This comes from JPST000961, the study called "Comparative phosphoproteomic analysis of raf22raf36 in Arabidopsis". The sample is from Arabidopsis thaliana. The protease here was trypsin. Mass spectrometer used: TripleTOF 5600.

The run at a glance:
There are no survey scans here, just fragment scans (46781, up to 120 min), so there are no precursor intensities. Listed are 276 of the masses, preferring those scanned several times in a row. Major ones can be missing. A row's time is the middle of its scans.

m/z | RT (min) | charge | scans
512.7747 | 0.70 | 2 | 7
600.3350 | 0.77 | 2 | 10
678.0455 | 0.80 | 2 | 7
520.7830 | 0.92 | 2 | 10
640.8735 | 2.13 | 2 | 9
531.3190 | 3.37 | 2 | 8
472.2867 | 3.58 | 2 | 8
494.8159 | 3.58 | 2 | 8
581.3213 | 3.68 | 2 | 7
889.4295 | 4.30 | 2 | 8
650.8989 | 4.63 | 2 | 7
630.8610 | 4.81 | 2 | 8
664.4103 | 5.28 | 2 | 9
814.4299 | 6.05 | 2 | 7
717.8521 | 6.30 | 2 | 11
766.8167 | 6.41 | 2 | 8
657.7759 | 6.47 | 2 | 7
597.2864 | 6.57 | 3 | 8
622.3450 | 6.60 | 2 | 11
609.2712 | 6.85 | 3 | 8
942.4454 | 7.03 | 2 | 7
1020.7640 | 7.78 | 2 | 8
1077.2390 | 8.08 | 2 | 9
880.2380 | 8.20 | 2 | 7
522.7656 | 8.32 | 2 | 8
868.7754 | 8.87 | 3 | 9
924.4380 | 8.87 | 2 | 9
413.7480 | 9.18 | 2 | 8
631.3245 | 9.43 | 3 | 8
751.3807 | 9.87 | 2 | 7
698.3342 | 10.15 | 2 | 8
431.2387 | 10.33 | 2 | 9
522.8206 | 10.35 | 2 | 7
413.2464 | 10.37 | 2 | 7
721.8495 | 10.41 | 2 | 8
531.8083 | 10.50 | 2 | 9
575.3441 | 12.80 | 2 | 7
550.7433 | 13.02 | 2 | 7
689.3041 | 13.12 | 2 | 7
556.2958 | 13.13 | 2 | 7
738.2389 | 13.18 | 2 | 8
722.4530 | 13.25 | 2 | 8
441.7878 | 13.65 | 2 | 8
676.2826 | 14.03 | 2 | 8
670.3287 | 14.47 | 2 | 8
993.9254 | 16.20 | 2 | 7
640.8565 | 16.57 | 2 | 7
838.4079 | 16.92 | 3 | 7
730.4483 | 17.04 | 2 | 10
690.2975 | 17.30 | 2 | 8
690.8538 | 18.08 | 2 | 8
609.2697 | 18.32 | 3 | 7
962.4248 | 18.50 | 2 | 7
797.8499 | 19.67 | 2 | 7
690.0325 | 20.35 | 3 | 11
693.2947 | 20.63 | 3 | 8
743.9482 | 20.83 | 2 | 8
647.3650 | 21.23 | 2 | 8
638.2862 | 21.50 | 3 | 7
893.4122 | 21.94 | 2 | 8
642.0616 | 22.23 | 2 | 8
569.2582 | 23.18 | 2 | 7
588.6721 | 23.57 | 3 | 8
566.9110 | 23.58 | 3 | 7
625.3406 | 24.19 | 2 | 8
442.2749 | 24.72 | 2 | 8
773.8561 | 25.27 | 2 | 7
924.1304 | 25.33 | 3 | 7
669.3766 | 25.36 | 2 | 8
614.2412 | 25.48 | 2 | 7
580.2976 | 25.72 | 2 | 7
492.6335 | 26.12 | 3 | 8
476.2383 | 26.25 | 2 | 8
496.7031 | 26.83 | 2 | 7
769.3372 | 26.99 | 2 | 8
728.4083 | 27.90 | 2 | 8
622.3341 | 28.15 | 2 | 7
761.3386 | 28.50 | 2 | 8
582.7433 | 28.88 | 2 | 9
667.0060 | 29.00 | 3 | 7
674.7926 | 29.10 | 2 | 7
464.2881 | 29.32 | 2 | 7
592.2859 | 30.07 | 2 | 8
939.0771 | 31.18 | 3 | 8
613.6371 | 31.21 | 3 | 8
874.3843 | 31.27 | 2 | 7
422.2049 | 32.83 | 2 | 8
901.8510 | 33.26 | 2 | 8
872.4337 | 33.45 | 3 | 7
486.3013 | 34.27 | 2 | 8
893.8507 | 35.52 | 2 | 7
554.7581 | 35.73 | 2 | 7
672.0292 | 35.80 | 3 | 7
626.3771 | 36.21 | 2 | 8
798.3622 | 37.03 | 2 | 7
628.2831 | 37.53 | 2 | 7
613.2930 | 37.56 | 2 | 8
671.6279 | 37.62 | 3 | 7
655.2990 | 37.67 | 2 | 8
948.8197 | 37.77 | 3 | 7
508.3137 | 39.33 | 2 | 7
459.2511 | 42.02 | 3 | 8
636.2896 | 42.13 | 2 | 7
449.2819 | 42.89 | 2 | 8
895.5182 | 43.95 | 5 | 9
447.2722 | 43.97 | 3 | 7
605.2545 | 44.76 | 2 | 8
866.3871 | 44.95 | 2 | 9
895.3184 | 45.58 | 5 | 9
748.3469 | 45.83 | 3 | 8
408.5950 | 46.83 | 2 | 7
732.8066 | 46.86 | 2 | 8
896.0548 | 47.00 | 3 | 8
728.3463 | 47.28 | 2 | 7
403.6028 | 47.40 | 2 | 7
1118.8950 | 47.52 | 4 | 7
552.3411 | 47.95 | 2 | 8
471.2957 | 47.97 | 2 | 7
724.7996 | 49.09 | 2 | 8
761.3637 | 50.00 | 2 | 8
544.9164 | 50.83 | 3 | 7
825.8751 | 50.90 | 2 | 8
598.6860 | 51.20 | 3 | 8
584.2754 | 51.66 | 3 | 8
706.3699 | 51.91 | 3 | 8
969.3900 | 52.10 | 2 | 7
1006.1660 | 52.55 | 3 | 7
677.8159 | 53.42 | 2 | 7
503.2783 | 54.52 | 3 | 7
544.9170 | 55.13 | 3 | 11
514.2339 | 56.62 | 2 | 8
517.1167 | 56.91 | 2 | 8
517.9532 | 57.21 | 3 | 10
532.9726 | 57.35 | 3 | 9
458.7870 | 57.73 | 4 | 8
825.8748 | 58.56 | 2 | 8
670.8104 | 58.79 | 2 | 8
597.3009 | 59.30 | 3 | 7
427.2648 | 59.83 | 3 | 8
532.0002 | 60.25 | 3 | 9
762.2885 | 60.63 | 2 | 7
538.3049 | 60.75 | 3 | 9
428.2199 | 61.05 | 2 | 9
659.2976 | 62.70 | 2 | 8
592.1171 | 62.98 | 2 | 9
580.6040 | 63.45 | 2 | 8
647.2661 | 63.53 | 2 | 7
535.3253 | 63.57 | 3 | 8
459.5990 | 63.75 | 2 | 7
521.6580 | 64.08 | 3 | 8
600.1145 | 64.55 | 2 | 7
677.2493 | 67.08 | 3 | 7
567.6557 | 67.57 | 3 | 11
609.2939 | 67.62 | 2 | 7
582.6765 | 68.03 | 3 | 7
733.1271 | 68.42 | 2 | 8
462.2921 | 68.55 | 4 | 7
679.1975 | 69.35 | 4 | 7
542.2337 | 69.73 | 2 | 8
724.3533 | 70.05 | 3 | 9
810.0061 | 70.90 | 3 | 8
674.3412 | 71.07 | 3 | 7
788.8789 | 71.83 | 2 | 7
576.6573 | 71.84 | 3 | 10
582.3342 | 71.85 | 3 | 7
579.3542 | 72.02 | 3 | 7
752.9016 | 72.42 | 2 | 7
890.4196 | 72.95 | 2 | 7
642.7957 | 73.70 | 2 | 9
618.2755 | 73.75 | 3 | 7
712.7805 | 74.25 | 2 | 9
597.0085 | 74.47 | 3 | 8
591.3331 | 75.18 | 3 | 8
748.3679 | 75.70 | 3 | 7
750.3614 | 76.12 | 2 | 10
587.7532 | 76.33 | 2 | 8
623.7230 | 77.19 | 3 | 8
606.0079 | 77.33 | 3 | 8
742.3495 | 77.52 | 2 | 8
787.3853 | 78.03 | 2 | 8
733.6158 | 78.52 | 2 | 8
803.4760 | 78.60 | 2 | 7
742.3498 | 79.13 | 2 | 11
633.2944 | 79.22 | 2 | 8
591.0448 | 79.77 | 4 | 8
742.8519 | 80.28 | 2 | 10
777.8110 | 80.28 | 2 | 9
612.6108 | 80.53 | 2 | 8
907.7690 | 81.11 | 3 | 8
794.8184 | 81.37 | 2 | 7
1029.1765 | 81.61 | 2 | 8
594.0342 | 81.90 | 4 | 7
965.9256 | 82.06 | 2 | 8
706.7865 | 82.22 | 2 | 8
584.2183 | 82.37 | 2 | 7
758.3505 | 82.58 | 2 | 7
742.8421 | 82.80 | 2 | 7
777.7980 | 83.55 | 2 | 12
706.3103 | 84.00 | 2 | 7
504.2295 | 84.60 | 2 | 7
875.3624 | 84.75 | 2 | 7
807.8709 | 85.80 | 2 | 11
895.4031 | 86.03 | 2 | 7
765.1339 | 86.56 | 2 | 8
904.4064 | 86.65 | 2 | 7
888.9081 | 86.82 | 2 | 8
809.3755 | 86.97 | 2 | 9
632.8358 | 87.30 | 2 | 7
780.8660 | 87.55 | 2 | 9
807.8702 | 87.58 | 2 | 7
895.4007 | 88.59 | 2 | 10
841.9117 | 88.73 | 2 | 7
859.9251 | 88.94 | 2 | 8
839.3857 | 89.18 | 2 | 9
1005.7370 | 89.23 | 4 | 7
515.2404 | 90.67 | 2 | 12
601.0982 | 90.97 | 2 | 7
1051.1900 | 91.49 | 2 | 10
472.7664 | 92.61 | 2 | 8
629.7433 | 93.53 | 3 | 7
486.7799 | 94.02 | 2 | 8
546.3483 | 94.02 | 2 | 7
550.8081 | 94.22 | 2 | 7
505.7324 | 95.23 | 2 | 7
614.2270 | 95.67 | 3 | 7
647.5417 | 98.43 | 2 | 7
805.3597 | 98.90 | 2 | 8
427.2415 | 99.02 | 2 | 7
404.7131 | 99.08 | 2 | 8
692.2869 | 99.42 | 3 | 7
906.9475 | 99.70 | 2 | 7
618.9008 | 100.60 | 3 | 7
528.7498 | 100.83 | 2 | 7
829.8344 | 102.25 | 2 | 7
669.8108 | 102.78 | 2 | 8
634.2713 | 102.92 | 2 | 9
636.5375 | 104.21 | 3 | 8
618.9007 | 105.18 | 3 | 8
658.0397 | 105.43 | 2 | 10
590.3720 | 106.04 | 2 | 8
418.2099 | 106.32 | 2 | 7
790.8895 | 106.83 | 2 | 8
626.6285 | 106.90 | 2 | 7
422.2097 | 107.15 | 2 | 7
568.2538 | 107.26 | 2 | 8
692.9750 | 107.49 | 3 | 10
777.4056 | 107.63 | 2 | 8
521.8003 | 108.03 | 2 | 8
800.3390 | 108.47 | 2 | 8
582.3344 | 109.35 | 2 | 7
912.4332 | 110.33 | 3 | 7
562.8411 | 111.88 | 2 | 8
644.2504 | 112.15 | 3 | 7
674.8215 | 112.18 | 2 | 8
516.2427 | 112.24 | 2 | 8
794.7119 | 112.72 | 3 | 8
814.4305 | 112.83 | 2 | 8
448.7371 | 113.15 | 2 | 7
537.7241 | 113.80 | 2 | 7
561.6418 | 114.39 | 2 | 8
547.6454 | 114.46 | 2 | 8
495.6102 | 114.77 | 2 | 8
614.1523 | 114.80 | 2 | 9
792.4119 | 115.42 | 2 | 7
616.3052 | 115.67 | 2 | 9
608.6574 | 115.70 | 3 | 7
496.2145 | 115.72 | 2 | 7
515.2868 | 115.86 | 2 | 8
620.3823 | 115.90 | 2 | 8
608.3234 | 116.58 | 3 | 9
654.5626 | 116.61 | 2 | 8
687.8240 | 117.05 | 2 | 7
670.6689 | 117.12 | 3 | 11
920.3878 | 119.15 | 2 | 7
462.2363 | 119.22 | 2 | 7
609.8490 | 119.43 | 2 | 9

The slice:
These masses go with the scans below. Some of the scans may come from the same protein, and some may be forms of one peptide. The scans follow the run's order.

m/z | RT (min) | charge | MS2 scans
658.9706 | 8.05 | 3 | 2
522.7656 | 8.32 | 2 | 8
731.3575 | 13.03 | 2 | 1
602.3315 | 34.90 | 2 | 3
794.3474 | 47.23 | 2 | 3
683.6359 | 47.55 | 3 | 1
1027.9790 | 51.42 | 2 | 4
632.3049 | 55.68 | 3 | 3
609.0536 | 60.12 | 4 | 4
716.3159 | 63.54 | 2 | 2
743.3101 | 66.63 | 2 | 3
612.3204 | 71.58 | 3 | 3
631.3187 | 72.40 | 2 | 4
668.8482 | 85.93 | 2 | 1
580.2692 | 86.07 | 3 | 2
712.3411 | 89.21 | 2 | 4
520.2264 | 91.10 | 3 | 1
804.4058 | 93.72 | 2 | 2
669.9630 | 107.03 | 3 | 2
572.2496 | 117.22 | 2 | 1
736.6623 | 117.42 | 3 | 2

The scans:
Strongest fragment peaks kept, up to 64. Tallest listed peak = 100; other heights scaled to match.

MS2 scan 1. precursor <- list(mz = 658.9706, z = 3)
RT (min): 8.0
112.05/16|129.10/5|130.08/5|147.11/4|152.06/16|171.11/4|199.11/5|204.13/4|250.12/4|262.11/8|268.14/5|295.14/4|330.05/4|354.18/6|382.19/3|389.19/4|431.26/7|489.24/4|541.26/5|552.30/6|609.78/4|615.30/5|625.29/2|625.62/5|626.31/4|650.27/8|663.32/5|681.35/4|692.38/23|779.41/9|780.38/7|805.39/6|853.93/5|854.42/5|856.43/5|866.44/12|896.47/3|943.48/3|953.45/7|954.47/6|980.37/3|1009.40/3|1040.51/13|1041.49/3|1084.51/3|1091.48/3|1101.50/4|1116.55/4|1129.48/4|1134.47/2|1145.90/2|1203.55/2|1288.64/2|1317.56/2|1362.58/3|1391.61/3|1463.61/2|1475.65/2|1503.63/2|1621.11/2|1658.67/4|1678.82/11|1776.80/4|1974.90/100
Shortlist:
#1 TPS(ph)QRPSTSSSSGGFNIGK - high, 95%
Peak annotations:
* 129.10 = y1-H2O
* 147.11 = y1
* 171.11 = a2
* 199.11 = b2
* 431.26 = y4
* 552.30 = b5-H3PO4
* 625.29 = y18(3+)
* 625.62 = y18(3+) iso1
* 626.31 = precursor-H3PO4(3+)
* 650.27 = b5
* 663.32 = y14(2+)
* 692.38 = y7
* 779.41 = y8
* 805.39 = y16(2+)
* 866.44 = y9
* 1040.51 = y11
* 1658.67 = b16
* 1678.82 = y17-H3PO4
* 1776.80 = y17
* 1974.90 = precursor

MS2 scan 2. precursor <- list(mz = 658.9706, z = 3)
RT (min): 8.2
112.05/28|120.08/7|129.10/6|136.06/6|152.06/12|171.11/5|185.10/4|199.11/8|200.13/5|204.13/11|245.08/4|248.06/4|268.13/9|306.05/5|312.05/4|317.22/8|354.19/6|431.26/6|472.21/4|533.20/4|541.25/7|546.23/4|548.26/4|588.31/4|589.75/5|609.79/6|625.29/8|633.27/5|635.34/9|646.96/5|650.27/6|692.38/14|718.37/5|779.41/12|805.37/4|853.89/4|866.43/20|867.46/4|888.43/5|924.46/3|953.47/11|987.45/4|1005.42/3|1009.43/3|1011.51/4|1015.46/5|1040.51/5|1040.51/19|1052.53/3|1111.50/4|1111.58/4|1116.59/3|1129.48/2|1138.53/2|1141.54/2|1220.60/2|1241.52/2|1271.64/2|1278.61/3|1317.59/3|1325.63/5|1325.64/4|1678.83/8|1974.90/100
The same precursor as scan 1 and at about the same time. Recurring here: scan 1's b2, b5, y4, y7, y8, y9 and y11.
Shortlist:
#1 TPS(ph)QRPSTSSSSGGFNIGK - high, 95%
Peak annotations:
* 120.08 = immonium F
* 129.10 = y1-H2O
* 171.11 = a2
* 199.11 = b2
* 204.13 = y2
* 317.22 = y3
* 431.26 = y4
* 546.23 = b10-H2O(2+)
* 589.75 = b11-H2O(2+)
* 633.27 = b12-H2O(2+)
* 635.34 = y6
* 650.27 = b5
* 692.38 = y7
* 779.41 = y8
* 866.43 = y9
* 888.43 = y18-H3PO4(2+)
* 924.46 = b9-H3PO4
* 953.47 = y10
* 1005.42 = b9-NH3
* 1040.51 = y11
* 1141.54 = y12
* 1325.63 = y14
* 1678.83 = y17-H3PO4
* 1974.90 = precursor

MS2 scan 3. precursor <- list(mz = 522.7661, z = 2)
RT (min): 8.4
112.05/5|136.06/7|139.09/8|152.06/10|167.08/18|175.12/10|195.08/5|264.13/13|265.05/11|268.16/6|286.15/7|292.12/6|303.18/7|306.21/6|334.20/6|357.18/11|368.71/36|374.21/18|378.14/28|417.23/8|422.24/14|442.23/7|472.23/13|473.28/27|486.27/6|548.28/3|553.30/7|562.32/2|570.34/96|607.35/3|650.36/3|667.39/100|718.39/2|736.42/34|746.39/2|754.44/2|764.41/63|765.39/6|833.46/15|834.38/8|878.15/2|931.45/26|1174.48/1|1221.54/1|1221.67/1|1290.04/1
Shortlist:
#1 LPS(ph)PPVAQR - very high, 99%
Peak annotations:
* 175.12 = y1
* 286.15 = y2-NH3
* 303.18 = y2
* 334.20 = y6(2+)
* 357.18 = y3-NH3
* 368.71 = y7-H3PO4(2+)
* 374.21 = y3
* 378.14 = b3
* 417.23 = y8-H3PO4(2+)
* 473.28 = y4
* 553.30 = y5-NH3
* 570.34 = y5
* 650.36 = y6-NH3
* 667.39 = y6
* 736.42 = y7-H3PO4
* 833.46 = y8-H3PO4
* 834.38 = y7
* 931.45 = y8

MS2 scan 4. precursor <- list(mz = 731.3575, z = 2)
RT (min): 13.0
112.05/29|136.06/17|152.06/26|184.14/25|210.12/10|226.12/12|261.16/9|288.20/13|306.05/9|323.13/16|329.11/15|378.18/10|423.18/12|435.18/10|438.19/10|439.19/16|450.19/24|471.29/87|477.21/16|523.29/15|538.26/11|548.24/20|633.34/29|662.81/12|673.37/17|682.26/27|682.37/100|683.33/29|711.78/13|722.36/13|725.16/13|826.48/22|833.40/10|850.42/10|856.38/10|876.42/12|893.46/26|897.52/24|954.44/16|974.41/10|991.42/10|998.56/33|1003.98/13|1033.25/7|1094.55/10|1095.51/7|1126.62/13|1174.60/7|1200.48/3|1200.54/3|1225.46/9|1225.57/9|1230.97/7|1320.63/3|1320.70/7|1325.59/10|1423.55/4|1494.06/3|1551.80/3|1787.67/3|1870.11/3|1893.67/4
Shortlist:
#1 AS(ph)PQTAQNLPLNK - very high, 99%
Peak annotations:
* 261.16 = y2
* 471.29 = y4
* 538.26 = b6-H3PO4
* 682.37 = precursor-H3PO4(2+)
* 722.36 = precursor-H2O(2+)
* 826.48 = y7
* 893.46 = b9-H3PO4
* 897.52 = y8
* 991.42 = b9
* 998.56 = y9
* 1126.62 = y10

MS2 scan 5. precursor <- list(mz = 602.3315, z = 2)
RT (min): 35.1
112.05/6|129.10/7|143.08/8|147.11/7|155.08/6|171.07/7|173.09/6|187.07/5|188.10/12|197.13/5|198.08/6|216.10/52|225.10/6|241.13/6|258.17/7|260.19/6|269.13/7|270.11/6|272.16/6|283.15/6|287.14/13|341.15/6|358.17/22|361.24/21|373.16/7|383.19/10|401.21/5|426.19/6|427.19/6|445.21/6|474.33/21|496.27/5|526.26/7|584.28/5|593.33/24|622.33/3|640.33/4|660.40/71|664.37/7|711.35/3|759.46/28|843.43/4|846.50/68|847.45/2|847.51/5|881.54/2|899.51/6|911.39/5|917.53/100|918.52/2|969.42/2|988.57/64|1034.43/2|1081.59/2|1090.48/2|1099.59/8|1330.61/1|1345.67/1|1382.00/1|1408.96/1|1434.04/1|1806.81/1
Shortlist:
#1 NTAASVGEITLK - very high, 99%
Peak annotations:
* 147.11 = y1
* 188.10 = a2
* 216.10 = b2
* 260.19 = y2
* 269.13 = b3-H2O
* 270.11 = b3-NH3
* 287.14 = b3
* 341.15 = b4-NH3
* 358.17 = b4
* 361.24 = y3
* 401.21 = int. GEIT
* 427.19 = b5-H2O
* 445.21 = b5
* 474.33 = y4
* 526.26 = b6-H2O
* 593.33 = precursor-H2O(2+)
* 660.40 = y6
* 759.46 = y7
* 843.43 = b9
* 846.50 = y8
* 899.51 = y9-H2O
* 917.53 = y9
* 988.57 = y10

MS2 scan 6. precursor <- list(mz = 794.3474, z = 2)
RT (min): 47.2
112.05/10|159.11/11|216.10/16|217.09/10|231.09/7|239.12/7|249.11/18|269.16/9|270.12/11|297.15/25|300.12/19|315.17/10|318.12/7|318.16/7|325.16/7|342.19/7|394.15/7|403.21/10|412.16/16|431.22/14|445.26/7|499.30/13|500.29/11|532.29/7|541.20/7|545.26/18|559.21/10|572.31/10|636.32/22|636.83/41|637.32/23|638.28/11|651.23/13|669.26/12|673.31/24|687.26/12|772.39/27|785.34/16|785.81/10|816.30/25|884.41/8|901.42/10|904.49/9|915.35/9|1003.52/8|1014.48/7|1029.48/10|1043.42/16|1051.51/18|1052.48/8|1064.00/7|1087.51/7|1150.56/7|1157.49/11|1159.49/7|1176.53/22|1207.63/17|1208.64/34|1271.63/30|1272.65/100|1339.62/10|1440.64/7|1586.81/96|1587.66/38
Shortlist:
#1 DTTLNGAVEQM(ox)YTE - very high, 99%
Peak annotations:
* 231.09 = y2-H2O
* 249.11 = y2
* 300.12 = b3-H2O
* 403.21 = a4
* 412.16 = y3
* 431.22 = b4
* 541.20 = y4-H2O
* 545.26 = b5
* 559.21 = y4
* 669.26 = y5-H2O
* 673.31 = b7
* 687.26 = y5
* 772.39 = b8
* 785.34 = precursor-H2O(2+)
* 816.30 = y6
* 884.41 = b9-NH3
* 901.42 = b9
* 1029.48 = b10
* 1043.42 = y9
* 1157.49 = y10
* 1159.49 = b11-NH3
* 1176.53 = b11
* 1440.64 = b13

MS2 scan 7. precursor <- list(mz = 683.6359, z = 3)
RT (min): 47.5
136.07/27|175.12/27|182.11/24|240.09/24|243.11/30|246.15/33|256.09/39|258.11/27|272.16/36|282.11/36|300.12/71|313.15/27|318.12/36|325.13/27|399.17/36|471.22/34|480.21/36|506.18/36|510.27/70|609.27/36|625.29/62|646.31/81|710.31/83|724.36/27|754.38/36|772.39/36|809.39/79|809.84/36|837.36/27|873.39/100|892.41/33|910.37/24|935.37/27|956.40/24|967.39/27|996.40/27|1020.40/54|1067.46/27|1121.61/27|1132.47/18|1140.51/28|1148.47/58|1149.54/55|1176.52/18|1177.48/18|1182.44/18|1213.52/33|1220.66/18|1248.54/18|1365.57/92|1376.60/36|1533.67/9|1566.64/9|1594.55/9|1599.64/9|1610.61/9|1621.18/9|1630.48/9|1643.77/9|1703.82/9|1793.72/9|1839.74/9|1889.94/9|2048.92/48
Against scan 6, the neutral mass is about 461.21 Da heavier. Shared peaks include that scan's b8 and b11. Shifted by that mass: scan 6's y2 to 710.31 (y6 here), y3 to 873.39 (y7 here), y4 to 1020.40 (y8 here), y5 to 1148.47 (y9 here).
Shortlist:
#1 DTTLNGAVEQM(ox)YTEM(ox)ASR - very high, 99%
Peak annotations:
* 175.12 = y1
* 243.11 = int. NGA
* 300.12 = b3-H2O
* 609.27 = y5
* 710.31 = y6
* 754.38 = b8-H2O
* 772.39 = b8
* 809.84 = y14(2+)
* 873.39 = y7
* 1020.40 = y8
* 1148.47 = y9
* 1176.52 = b11
* 1213.52 = y10-CH4SO
* 1376.60 = y11

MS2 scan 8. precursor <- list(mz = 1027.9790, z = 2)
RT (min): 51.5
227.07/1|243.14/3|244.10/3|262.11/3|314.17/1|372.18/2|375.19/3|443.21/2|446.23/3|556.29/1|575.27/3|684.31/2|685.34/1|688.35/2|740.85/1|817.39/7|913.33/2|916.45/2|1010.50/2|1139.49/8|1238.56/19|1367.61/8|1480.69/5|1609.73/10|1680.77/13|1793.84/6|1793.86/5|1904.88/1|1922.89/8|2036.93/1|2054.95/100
Shortlist:
#1 DSNDGSEHALLVELEALEN - very high, 99%
Peak annotations:
* 243.14 = int. EL
* 244.10 = y2-H2O
* 262.11 = y2
* 314.17 = int. LEA
* 375.19 = y3
* 443.21 = int. ELEA
* 446.23 = y4
* 575.27 = y5
* 684.31 = b13(2+)
* 688.35 = y6
* 740.85 = b14(2+)
* 817.39 = y7
* 913.33 = b9
* 916.45 = y8
* 1139.49 = b11
* 1238.56 = b12
* 1367.61 = b13
* 1480.69 = b14
* 1609.73 = b15
* 1680.77 = b16
* 1793.86 = b17
* 1904.88 = b18-H2O
* 1922.89 = b18
* 2054.95 = precursor

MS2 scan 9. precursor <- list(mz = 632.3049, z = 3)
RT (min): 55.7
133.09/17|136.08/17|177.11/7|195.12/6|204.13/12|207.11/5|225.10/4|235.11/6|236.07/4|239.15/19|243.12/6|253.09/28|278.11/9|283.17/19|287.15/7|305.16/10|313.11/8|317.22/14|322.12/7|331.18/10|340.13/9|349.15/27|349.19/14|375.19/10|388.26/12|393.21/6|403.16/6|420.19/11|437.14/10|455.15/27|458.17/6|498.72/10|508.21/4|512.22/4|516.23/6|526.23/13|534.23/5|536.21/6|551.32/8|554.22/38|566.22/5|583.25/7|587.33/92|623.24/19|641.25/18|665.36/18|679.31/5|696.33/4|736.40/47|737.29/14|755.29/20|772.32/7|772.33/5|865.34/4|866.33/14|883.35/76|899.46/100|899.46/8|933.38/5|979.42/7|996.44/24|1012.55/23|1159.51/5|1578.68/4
Shortlist:
#1 DHSDVSNQLYANYAIGK - very high, 99%
Peak annotations:
* 136.08 = immonium Y
* 204.13 = y2
* 207.11 = int. YA-CO
* 225.10 = a2
* 235.11 = int. YA
* 253.09 = b2
* 278.11 = int. NY
* 317.22 = y3
* 322.12 = b3-H2O
* 340.13 = b3
* 349.15 = int. YAN
* 388.26 = y4
* 420.19 = int. ANYA
* 437.14 = b4-H2O
* 455.15 = b4
* 498.72 = b9(2+)
* 512.22 = int. YANY
* 526.23 = a5
* 536.21 = b5-H2O
* 551.32 = y5
* 554.22 = b5
* 623.24 = b6-H2O
* 641.25 = b6
* 665.36 = y6
* 736.40 = y7
* 737.29 = b7-H2O
* 755.29 = b7
* 865.34 = b8-H2O
* 866.33 = b8-NH3
* 883.35 = b8
* 899.46 = y8
* 979.42 = b9-NH3
* 996.44 = b9
* 1012.55 = y9
* 1159.51 = b10
* 1578.68 = b14

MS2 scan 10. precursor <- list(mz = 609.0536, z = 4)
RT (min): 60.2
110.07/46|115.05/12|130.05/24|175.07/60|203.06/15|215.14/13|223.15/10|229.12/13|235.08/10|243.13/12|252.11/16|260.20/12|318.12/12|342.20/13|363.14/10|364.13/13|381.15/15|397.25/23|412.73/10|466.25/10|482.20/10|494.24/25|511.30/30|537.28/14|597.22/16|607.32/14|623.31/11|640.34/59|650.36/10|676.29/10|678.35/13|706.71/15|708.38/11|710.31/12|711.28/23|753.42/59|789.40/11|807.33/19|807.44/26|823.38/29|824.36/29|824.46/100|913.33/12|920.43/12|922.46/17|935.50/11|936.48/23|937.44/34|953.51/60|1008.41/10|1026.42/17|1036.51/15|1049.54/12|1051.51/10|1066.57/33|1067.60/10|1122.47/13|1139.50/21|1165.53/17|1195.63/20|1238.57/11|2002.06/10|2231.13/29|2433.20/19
Compared with scan 8, this peptide measures about 378.24 Da heavier. The peaks in common include that scan's b9, b11 and b12. Shifted by that mass: that scan's y2 to 640.34 (y5 here), y3 to 753.42 (y6 here), y4 to 824.46 (y7 here), y5 to 953.51 (y8 here), y6 to 1066.57 (y9 here).
Shortlist:
#1 DSNDGSEHALLVELEALENHLK - very high, 99%
Peak annotations:
* 110.07 = immonium H
* 175.07 = a2
* 203.06 = b2
* 215.14 = int. EL-CO
* 243.13 = int. EL
* 252.11 = int. NH
* 260.20 = y2
* 342.20 = int. LVE
* 363.14 = int. ENH-H2O
* 381.15 = int. ENH
* 397.25 = y3
* 412.73 = y7(2+)
* 511.30 = y4
* 623.31 = y5-NH3
* 640.34 = y5
* 753.42 = y6
* 807.44 = y7-NH3
* 824.46 = y7
* 913.33 = b9
* 935.50 = y8-H2O
* 936.48 = y8-NH3
* 953.51 = y8
* 1008.41 = b10-H2O
* 1026.42 = b10
* 1049.54 = y9-NH3
* 1066.57 = y9
* 1122.47 = b11-NH3
* 1139.50 = b11
* 1195.63 = y10
* 1238.57 = b12
* 2002.06 = y18
* 2231.13 = y20
* 2433.20 = precursor

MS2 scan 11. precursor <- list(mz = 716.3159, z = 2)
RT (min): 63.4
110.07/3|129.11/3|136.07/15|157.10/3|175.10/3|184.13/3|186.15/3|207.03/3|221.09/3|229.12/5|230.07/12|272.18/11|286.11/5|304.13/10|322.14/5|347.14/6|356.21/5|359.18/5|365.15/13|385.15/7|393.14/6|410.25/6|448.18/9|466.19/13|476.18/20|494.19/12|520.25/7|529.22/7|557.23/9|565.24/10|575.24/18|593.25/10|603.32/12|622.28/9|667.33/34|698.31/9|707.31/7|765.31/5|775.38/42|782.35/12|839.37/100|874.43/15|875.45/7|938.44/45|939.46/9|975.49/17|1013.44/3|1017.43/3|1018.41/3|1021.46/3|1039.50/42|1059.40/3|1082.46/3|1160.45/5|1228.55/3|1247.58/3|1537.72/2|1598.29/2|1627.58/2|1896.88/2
Shortlist:
#1 N(deam)GGYTVGDFM(ox)TPR - very high, 99%
Peak annotations:
* 136.07 = immonium Y
* 221.09 = int. GY
* 230.07 = b3
* 272.18 = y2
* 304.13 = int. GYT-H2O
* 322.14 = int. GYT
* 393.14 = b4
* 476.18 = b5-H2O
* 494.19 = b5
* 520.25 = y4
* 575.24 = b6-H2O
* 593.25 = b6
* 603.32 = y5-CH4SO
* 667.33 = y5
* 707.31 = precursor-H2O(2+)
* 765.31 = b8
* 775.38 = y7-CH4SO
* 782.35 = y6
* 839.37 = y7
* 938.44 = y8
* 975.49 = y9-CH4SO
* 1039.50 = y9
* 1059.40 = b10
* 1160.45 = b11

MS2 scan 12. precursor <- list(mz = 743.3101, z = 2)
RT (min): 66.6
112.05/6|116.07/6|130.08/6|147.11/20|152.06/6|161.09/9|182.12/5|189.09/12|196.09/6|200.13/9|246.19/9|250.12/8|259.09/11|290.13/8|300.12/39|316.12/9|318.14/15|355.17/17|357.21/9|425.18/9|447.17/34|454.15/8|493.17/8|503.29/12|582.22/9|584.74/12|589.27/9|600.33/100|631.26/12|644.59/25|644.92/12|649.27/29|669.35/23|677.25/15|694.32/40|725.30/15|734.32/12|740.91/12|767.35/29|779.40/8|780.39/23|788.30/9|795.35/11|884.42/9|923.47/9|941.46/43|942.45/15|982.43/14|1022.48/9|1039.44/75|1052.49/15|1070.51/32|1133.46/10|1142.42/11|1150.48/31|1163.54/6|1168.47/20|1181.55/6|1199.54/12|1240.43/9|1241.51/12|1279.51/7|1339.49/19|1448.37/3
Shortlist:
#1 TSEEGSQS(ph)PEQVK - high, 95%
Peak annotations:
* 147.11 = y1
* 161.09 = a2
* 189.09 = b2
* 300.12 = b3-H2O
* 357.21 = y3-NH3
* 447.17 = b4
* 503.29 = y4
* 584.74 = y10(2+)
* 600.33 = y5
* 649.27 = y11(2+)
* 669.35 = y6-H3PO4
* 694.32 = precursor-H3PO4(2+)
* 788.30 = b8-H3PO4
* 941.46 = y9-H3PO4
* 982.43 = y8
* 1039.44 = y9
* 1070.51 = y10-H3PO4
* 1150.48 = y10-H2O
* 1168.47 = y10
* 1199.54 = y11-H3PO4
* 1240.43 = b11
* 1241.51 = b12-H3PO4
* 1279.51 = y11-H2O
* 1339.49 = b12

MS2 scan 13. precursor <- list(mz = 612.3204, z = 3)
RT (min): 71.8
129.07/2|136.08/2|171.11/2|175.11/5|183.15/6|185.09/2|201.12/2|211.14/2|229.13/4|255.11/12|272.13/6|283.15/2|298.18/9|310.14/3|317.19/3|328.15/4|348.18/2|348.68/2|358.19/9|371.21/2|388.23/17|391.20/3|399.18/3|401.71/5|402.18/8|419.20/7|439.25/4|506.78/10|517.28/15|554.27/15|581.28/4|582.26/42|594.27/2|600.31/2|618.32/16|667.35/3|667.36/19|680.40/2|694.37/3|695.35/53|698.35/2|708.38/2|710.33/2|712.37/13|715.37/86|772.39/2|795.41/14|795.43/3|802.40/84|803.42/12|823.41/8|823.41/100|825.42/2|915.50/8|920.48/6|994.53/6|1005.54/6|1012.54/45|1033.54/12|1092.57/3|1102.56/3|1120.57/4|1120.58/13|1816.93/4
Shortlist:
#1 DRFYIQPLSPTEAAAR - very high, 99%
Peak annotations:
* 185.09 = int. SP
* 201.12 = int. LS
* 229.13 = y2-NH3
* 255.11 = b2-NH3
* 272.13 = b2
* 298.18 = int. PLS
* 317.19 = y3
* 328.15 = int. PTE
* 348.18 = b5(2+)
* 358.19 = y7(2+)
* 371.21 = y4-NH3
* 388.23 = y4
* 391.20 = a3
* 401.71 = y8(2+)
* 402.18 = b3-NH3
* 419.20 = b3
* 506.78 = y10(2+)
* 517.28 = y5
* 554.27 = a4
* 582.26 = b4
* 600.31 = y6-H2O
* 618.32 = y6
* 667.36 = a5
* 695.35 = b5
* 698.35 = y7-NH3
* 715.37 = y7
* 795.41 = b14(2+)
* 802.40 = y8
* 823.41 = b6
* 915.50 = y9
* 920.48 = b7
* 994.53 = y10-H2O
* 1012.54 = y10
* 1033.54 = b8
* 1102.56 = b9-H2O
* 1120.58 = b9

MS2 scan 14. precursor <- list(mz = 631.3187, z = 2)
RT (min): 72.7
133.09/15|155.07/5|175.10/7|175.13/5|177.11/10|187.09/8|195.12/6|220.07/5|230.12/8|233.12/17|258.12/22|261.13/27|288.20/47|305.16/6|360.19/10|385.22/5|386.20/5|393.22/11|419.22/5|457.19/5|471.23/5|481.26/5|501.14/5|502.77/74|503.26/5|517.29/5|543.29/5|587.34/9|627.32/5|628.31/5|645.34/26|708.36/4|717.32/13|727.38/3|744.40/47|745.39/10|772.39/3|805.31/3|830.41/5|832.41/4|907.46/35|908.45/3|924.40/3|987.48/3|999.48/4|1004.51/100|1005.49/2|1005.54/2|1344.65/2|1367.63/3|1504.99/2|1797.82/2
Shortlist:
#1 AWPYVQNDLR - very high, 99%
Peak annotations:
* 258.12 = b2
* 261.13 = int. PY
* 288.20 = y2
* 360.19 = int. PYV
* 385.22 = y3-H2O
* 386.20 = y3-NH3
* 502.77 = y8(2+)
* 627.32 = y5-H2O
* 628.31 = y5-NH3
* 645.34 = y5
* 717.32 = int. PYVQND
* 727.38 = y6-NH3
* 744.40 = y6
* 907.46 = y7
* 987.48 = y8-NH3
* 1004.51 = y8

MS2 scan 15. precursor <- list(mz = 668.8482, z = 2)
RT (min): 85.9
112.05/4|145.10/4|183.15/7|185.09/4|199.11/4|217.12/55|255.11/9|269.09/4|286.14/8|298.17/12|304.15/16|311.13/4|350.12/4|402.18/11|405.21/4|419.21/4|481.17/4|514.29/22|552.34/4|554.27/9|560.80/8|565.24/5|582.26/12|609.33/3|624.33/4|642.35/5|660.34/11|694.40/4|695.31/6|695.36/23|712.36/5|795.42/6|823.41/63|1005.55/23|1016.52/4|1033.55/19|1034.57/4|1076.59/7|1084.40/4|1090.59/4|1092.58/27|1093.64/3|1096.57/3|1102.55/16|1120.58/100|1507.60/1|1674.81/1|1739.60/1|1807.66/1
Compared with scan 13, this peptide measures about 498.26 Da lighter. Recurring here: that scan's b3, b4, b5, b6, b8 and b9. Moved by the same mass: scan 13's y7 to 217.12 (y2 here), y8 to 304.15 (y3 here), y10 to 514.29 (y5 here).
Shortlist:
#1 DRFYIQPLSPT - very high, 99%
Peak annotations:
* 199.11 = y2-H2O
* 217.12 = y2
* 255.11 = b2-NH3
* 286.14 = y3-H2O
* 298.17 = int. PLS
* 304.15 = y3
* 402.18 = b3-NH3
* 405.21 = int. YIQ
* 419.21 = b3
* 514.29 = y5
* 560.80 = b9(2+)
* 565.24 = b4-NH3
* 582.26 = b4
* 609.33 = b10(2+)
* 624.33 = y6-H2O
* 642.35 = y6
* 660.34 = precursor-NH3(2+)
* 695.36 = b5
* 795.42 = a6
* 823.41 = b6
* 1005.55 = a8
* 1016.52 = b8-NH3
* 1033.55 = b8
* 1102.55 = b9-H2O
* 1120.58 = b9

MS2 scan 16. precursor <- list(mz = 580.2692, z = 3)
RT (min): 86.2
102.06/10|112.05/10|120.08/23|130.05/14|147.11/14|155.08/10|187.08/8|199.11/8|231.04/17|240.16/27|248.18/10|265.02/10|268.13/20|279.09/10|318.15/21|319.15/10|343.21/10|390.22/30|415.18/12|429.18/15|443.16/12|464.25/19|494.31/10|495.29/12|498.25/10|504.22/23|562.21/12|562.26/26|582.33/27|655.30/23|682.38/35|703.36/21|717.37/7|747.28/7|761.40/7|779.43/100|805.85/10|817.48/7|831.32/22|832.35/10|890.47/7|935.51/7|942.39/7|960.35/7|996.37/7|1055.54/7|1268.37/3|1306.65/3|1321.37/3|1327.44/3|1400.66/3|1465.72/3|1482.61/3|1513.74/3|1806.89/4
Shortlist:
#1 KFC(gsh)FEPTSFTVK - high, 85%
Peak annotations:
* 102.06 = immonium E
* 120.08 = immonium F
* 147.11 = y1
* 390.22 = y7(2+)
* 415.18 = int. EPTS
* 682.38 = y6
* 779.43 = y7
* 805.85 = y11(2+)
* 831.32 = b4
* 890.47 = y8-H2O
* 960.35 = b5
* 1055.54 = y9

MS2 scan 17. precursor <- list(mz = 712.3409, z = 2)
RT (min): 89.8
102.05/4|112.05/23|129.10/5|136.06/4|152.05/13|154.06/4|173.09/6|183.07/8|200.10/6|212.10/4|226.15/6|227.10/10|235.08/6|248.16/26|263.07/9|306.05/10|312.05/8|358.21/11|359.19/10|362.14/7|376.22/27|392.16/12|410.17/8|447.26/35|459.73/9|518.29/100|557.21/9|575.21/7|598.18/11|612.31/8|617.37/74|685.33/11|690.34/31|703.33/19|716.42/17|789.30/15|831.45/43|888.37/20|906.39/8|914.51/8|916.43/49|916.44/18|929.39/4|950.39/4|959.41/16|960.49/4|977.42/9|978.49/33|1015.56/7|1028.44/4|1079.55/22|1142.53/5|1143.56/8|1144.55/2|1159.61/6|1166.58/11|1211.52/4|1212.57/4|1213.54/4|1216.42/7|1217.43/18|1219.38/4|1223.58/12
Shortlist:
#1 EAGSTM(ox)DVVAAQTK - very high, 99%
Peak annotations:
* 102.05 = a1
* 173.09 = a2
* 183.07 = b2-H2O
* 200.10 = int. AQ
* 248.16 = y2
* 358.21 = y3-H2O
* 359.19 = y3-NH3
* 376.22 = y3
* 447.26 = y4
* 518.29 = y5
* 575.21 = b6-H2O
* 612.31 = y12(2+)
* 617.37 = y6
* 703.33 = precursor-H2O(2+)
* 716.42 = y7
* 789.30 = b8-H2O
* 831.45 = y8
* 888.37 = b9-H2O
* 906.39 = b9
* 959.41 = b10-H2O
* 960.49 = y9-H2O
* 977.42 = b10
* 978.49 = y9
* 1079.55 = y10
* 1166.58 = y11
* 1223.58 = y12

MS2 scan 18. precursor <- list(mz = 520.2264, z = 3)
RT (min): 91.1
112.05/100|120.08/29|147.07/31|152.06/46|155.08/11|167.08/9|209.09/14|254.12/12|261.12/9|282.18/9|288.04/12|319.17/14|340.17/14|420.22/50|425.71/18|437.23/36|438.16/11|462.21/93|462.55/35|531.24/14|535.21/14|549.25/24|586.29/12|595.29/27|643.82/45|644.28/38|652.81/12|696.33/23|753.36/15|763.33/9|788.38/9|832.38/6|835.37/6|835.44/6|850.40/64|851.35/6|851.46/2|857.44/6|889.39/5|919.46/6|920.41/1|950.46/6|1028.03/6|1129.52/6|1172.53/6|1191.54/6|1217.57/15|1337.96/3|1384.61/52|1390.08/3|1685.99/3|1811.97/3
Shortlist:
#1 SSPGGRS(ph)PGFETGSR - very high, 99%
Peak annotations:
* 120.08 = immonium F
* 147.07 = a2
* 155.08 = int. PG
* 319.17 = y3
* 420.22 = y4
* 425.71 = y8(2+)
* 462.21 = y13(3+)
* 549.25 = y5
* 595.29 = y12-H3PO4(2+)
* 643.82 = y13-H3PO4(2+)
* 644.28 = y12(2+)
* 696.33 = y6
* 753.36 = y7
* 850.40 = y8
* 1384.61 = y13

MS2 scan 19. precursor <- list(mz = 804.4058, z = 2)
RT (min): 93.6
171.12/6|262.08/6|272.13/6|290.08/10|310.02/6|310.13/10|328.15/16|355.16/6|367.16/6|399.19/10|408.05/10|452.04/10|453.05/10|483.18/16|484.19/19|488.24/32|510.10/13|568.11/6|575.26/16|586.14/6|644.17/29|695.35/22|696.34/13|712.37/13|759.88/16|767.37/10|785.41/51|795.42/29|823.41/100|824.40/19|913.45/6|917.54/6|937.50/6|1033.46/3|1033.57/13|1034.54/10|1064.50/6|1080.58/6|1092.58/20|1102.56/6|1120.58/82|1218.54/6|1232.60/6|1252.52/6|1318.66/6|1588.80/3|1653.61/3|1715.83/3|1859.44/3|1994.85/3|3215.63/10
Against scan 13, the neutral mass is about 227.14 Da lighter. Shared peaks include that scan's b5, b6 and b9. Moved by the same mass: that scan's y7 to 488.24 (y5 here), y8 to 575.26 (y6 here), y10 to 785.41 (y8 here).
Shortlist:
#1 DRFYIQPLSPTEAA - high, 90%
Peak annotations:
* 272.13 = y3-H2O
* 399.19 = int. PTEA
* 488.24 = y5
* 575.26 = y6
* 695.35 = b5
* 759.88 = b13(2+)
* 785.41 = y8
* 795.42 = precursor-H2O(2+)
* 823.41 = b6
* 913.45 = y9
* 1033.57 = b8
* 1092.58 = a9
* 1102.56 = b9-H2O
* 1120.58 = b9
* 1318.66 = b11

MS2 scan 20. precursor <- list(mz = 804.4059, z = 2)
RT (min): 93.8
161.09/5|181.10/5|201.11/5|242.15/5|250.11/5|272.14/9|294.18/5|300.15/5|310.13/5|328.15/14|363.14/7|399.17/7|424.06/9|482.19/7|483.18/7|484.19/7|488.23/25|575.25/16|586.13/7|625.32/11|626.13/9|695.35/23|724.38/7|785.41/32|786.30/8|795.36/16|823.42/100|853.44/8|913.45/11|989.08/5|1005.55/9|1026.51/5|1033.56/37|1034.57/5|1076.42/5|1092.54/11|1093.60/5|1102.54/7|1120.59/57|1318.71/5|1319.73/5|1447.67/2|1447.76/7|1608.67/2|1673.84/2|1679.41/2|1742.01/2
Same precursor as scan 19 and at about the same time. Recurring here: that scan's b5, b6, b8, b9, y5, y8 and y9.
Shortlist:
#1 DRFYIQPLSPTEAA - high, 90%
Peak annotations:
* 272.14 = b2
* 328.15 = int. PTE
* 488.23 = y5
* 625.32 = int. PLSPTE
* 695.35 = b5
* 724.38 = b12(2+)
* 785.41 = y8
* 823.42 = b6
* 913.45 = y9
* 1033.56 = b8
* 1120.59 = b9
* 1318.71 = b11
* 1447.76 = b12

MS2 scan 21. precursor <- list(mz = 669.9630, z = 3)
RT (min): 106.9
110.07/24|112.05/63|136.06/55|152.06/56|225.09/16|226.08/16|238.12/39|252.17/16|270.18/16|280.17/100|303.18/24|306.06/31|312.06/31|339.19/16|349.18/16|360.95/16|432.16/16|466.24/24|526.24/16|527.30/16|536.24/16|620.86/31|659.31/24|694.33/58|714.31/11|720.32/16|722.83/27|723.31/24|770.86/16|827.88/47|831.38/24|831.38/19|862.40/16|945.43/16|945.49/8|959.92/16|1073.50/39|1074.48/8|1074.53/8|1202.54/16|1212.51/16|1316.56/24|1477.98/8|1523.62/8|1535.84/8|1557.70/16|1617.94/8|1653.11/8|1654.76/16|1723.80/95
Shortlist:
#1 VSS(ph)PLQNEGANHNNYGAR - high, 95%
Peak annotations:
* 110.07 = immonium H
* 303.18 = y3
* 466.24 = y4
* 694.33 = y6
* 714.31 = y13-NH3(2+)
* 722.83 = y13(2+)
* 770.86 = y14-NH3(2+)
* 827.88 = y15(2+)
* 831.38 = y7
* 862.40 = y16-H3PO4(2+)
* 945.43 = y8
* 1073.50 = y10
* 1202.54 = y11
* 1316.56 = y12
* 1557.70 = y14
* 1654.76 = y15
* 1723.80 = y16-H3PO4

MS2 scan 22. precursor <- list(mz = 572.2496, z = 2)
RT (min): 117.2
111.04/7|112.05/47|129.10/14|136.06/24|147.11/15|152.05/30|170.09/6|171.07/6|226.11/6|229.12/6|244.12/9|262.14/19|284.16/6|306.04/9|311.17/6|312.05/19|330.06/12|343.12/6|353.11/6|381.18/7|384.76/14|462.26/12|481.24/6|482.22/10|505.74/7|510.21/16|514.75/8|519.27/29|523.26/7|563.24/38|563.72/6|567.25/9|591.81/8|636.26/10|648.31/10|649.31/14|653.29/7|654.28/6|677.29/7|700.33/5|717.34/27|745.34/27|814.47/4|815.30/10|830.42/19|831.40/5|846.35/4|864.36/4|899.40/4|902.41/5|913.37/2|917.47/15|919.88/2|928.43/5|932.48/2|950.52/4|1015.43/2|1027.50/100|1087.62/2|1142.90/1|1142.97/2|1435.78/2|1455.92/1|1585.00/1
Shortlist:
#1 QSLS(ph)EGSLDK - very high, 98%
Peak annotations:
* 129.10 = y1-H2O
* 147.11 = y1
* 262.14 = y2
* 311.17 = b3-H2O
* 462.26 = y4
* 519.27 = y5
* 523.26 = precursor-H3PO4(2+)
* 563.24 = precursor-H2O(2+)
* 648.31 = y6
* 717.34 = y7-H3PO4
* 815.30 = y7
* 830.42 = y8-H3PO4
* 864.36 = b8-H2O
* 899.40 = b9-H3PO4
* 917.47 = y9-H3PO4
* 1015.43 = y9

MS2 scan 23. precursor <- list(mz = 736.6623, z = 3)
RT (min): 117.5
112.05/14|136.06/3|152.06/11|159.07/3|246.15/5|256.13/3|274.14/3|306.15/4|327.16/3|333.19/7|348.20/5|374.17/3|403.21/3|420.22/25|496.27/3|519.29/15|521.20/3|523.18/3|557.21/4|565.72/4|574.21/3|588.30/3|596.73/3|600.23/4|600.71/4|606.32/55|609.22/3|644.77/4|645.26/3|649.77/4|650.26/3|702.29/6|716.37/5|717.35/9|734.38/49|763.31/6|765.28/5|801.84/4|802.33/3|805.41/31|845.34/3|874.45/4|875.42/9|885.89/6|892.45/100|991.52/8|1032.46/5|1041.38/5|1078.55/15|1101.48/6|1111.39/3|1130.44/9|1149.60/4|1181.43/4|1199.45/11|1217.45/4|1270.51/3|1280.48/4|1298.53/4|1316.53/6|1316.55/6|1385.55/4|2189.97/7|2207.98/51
Shortlist:
#1 GNNGDVHS(ph)PTASVSAQSVSSAR - very high, 99%
Peak annotations:
* 246.15 = y2
* 333.19 = y3
* 374.17 = int. SAQS
* 403.21 = y8(2+)
* 420.22 = y4
* 496.27 = y10(2+)
* 519.29 = y5
* 521.20 = b10-H2O(2+)
* 565.72 = b11(2+)
* 600.23 = b12-H2O(2+)
* 600.71 = b12-NH3(2+)
* 606.32 = y6
* 649.77 = b13-H2O(2+)
* 650.26 = b13-NH3(2+)
* 702.29 = b14(2+)
* 716.37 = y7-H2O
* 717.35 = y7-NH3
* 734.38 = y7
* 763.31 = b8-H3PO4
* 801.84 = b16(2+)
* 805.41 = y8
* 845.34 = b17(2+)
* 874.45 = y9-H2O
* 875.42 = y9-NH3
* 885.89 = b18-H2O(2+)
* 892.45 = y9
* 991.52 = y10
* 1032.46 = b11-H3PO4
* 1041.38 = b10-H2O
* 1078.55 = y11
* 1130.44 = b11
* 1149.60 = y12
* 1199.45 = b12-H2O
* 1217.45 = b12
* 1298.53 = b13-H2O
* 1316.53 = b13
* 1385.55 = b14-H2O
* 2207.98 = precursor

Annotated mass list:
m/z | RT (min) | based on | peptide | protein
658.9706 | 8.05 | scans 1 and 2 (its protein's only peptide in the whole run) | TPS(ph)QRPSTSSSSGGFNIGK | Ankyrin repeat family protein (Q8GXW8) (rests on one peptide)
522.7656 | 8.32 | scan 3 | LPS(ph)PPVAQR | srm102
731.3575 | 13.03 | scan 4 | AS(ph)PQTAQNLPLNK | GATA28
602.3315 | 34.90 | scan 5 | NTAASVGEITLK | PSBO1 (or a close relative)
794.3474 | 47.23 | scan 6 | DTTLNGAVEQM(ox)YTE | RPL18AB (or a close relative)
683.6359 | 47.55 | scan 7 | DTTLNGAVEQM(ox)YTEM(ox)ASR | RPL18AB (or a close relative)
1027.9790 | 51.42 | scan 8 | DSNDGSEHALLVELEALEN | DHAR1
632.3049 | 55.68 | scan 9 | DHSDVSNQLYANYAIGK | VHA-B2 (or a close relative)
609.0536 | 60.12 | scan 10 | DSNDGSEHALLVELEALENHLK | DHAR1
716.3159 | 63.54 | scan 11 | N(deam)GGYTVGDFM(ox)TPR | CBSX2
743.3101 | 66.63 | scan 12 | TSEEGSQS(ph)PEQVK | NIG (A0A178V2M7)
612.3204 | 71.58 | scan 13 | DRFYIQPLSPTEAAAR | PSBQ2
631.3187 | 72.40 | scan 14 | AWPYVQNDLR | PSBQ2 (or a close relative)
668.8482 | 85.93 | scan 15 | DRFYIQPLSPT | PSBQ2
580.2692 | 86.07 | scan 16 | KFC(gsh)FEPTSFTVK | PSBO1 (or a close relative)
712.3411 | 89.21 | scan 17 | EAGSTM(ox)DVVAAQTK | CTIMC
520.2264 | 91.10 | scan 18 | SSPGGRS(ph)PGFETGSR | NIG (A0A178V2M7)
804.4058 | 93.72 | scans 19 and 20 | DRFYIQPLSPTEAA | PSBQ2
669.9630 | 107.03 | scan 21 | VSS(ph)PLQNEGANHNNYGAR | Uncharacterized protein (A0A178V8C7)
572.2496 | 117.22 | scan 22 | QSLS(ph)EGSLDK | DRP2A (or a close relative)
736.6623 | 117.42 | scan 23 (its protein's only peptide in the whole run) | GNNGDVHS(ph)PTASVSAQSVSSAR | EXO84B (rests on one peptide)

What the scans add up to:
- Scans 5 and 16: 2 peptides of Oxygen-evolving enhancer protein 1-1, chloroplastic (PSBO1, P23321). These scans cover residues 135-146 and 277-288 of its 332 residues. Each could also come from a close relative.
- Scans 6 and 7: 2 peptides of Large ribosomal subunit protein eL20y (RPL18AB, P51418). These scans cover residues 98-115 of its 178 residues. Each could also come from a close relative.
- Scans 8 and 10: 2 peptides of Glutathione S-transferase DHAR1, mitochondrial (DHAR1, Q9FWR4). These scans cover residues 114-135 of its 213 residues.
- Scans 12 and 18: 2 peptides of NIG (AXX17_At4g15140, A0A178V2M7). These scans cover residues 158-172 and 201-213 of its 602 residues.
- Scans 13, 14, 15, 19 and 20: 4 peptides of Oxygen-evolving enhancer protein 3-2, chloroplastic (PSBQ2, Q41932). These scans cover residues 117-132 and 151-160 of its 230 residues. 1 of the peptides could also come from a close relative.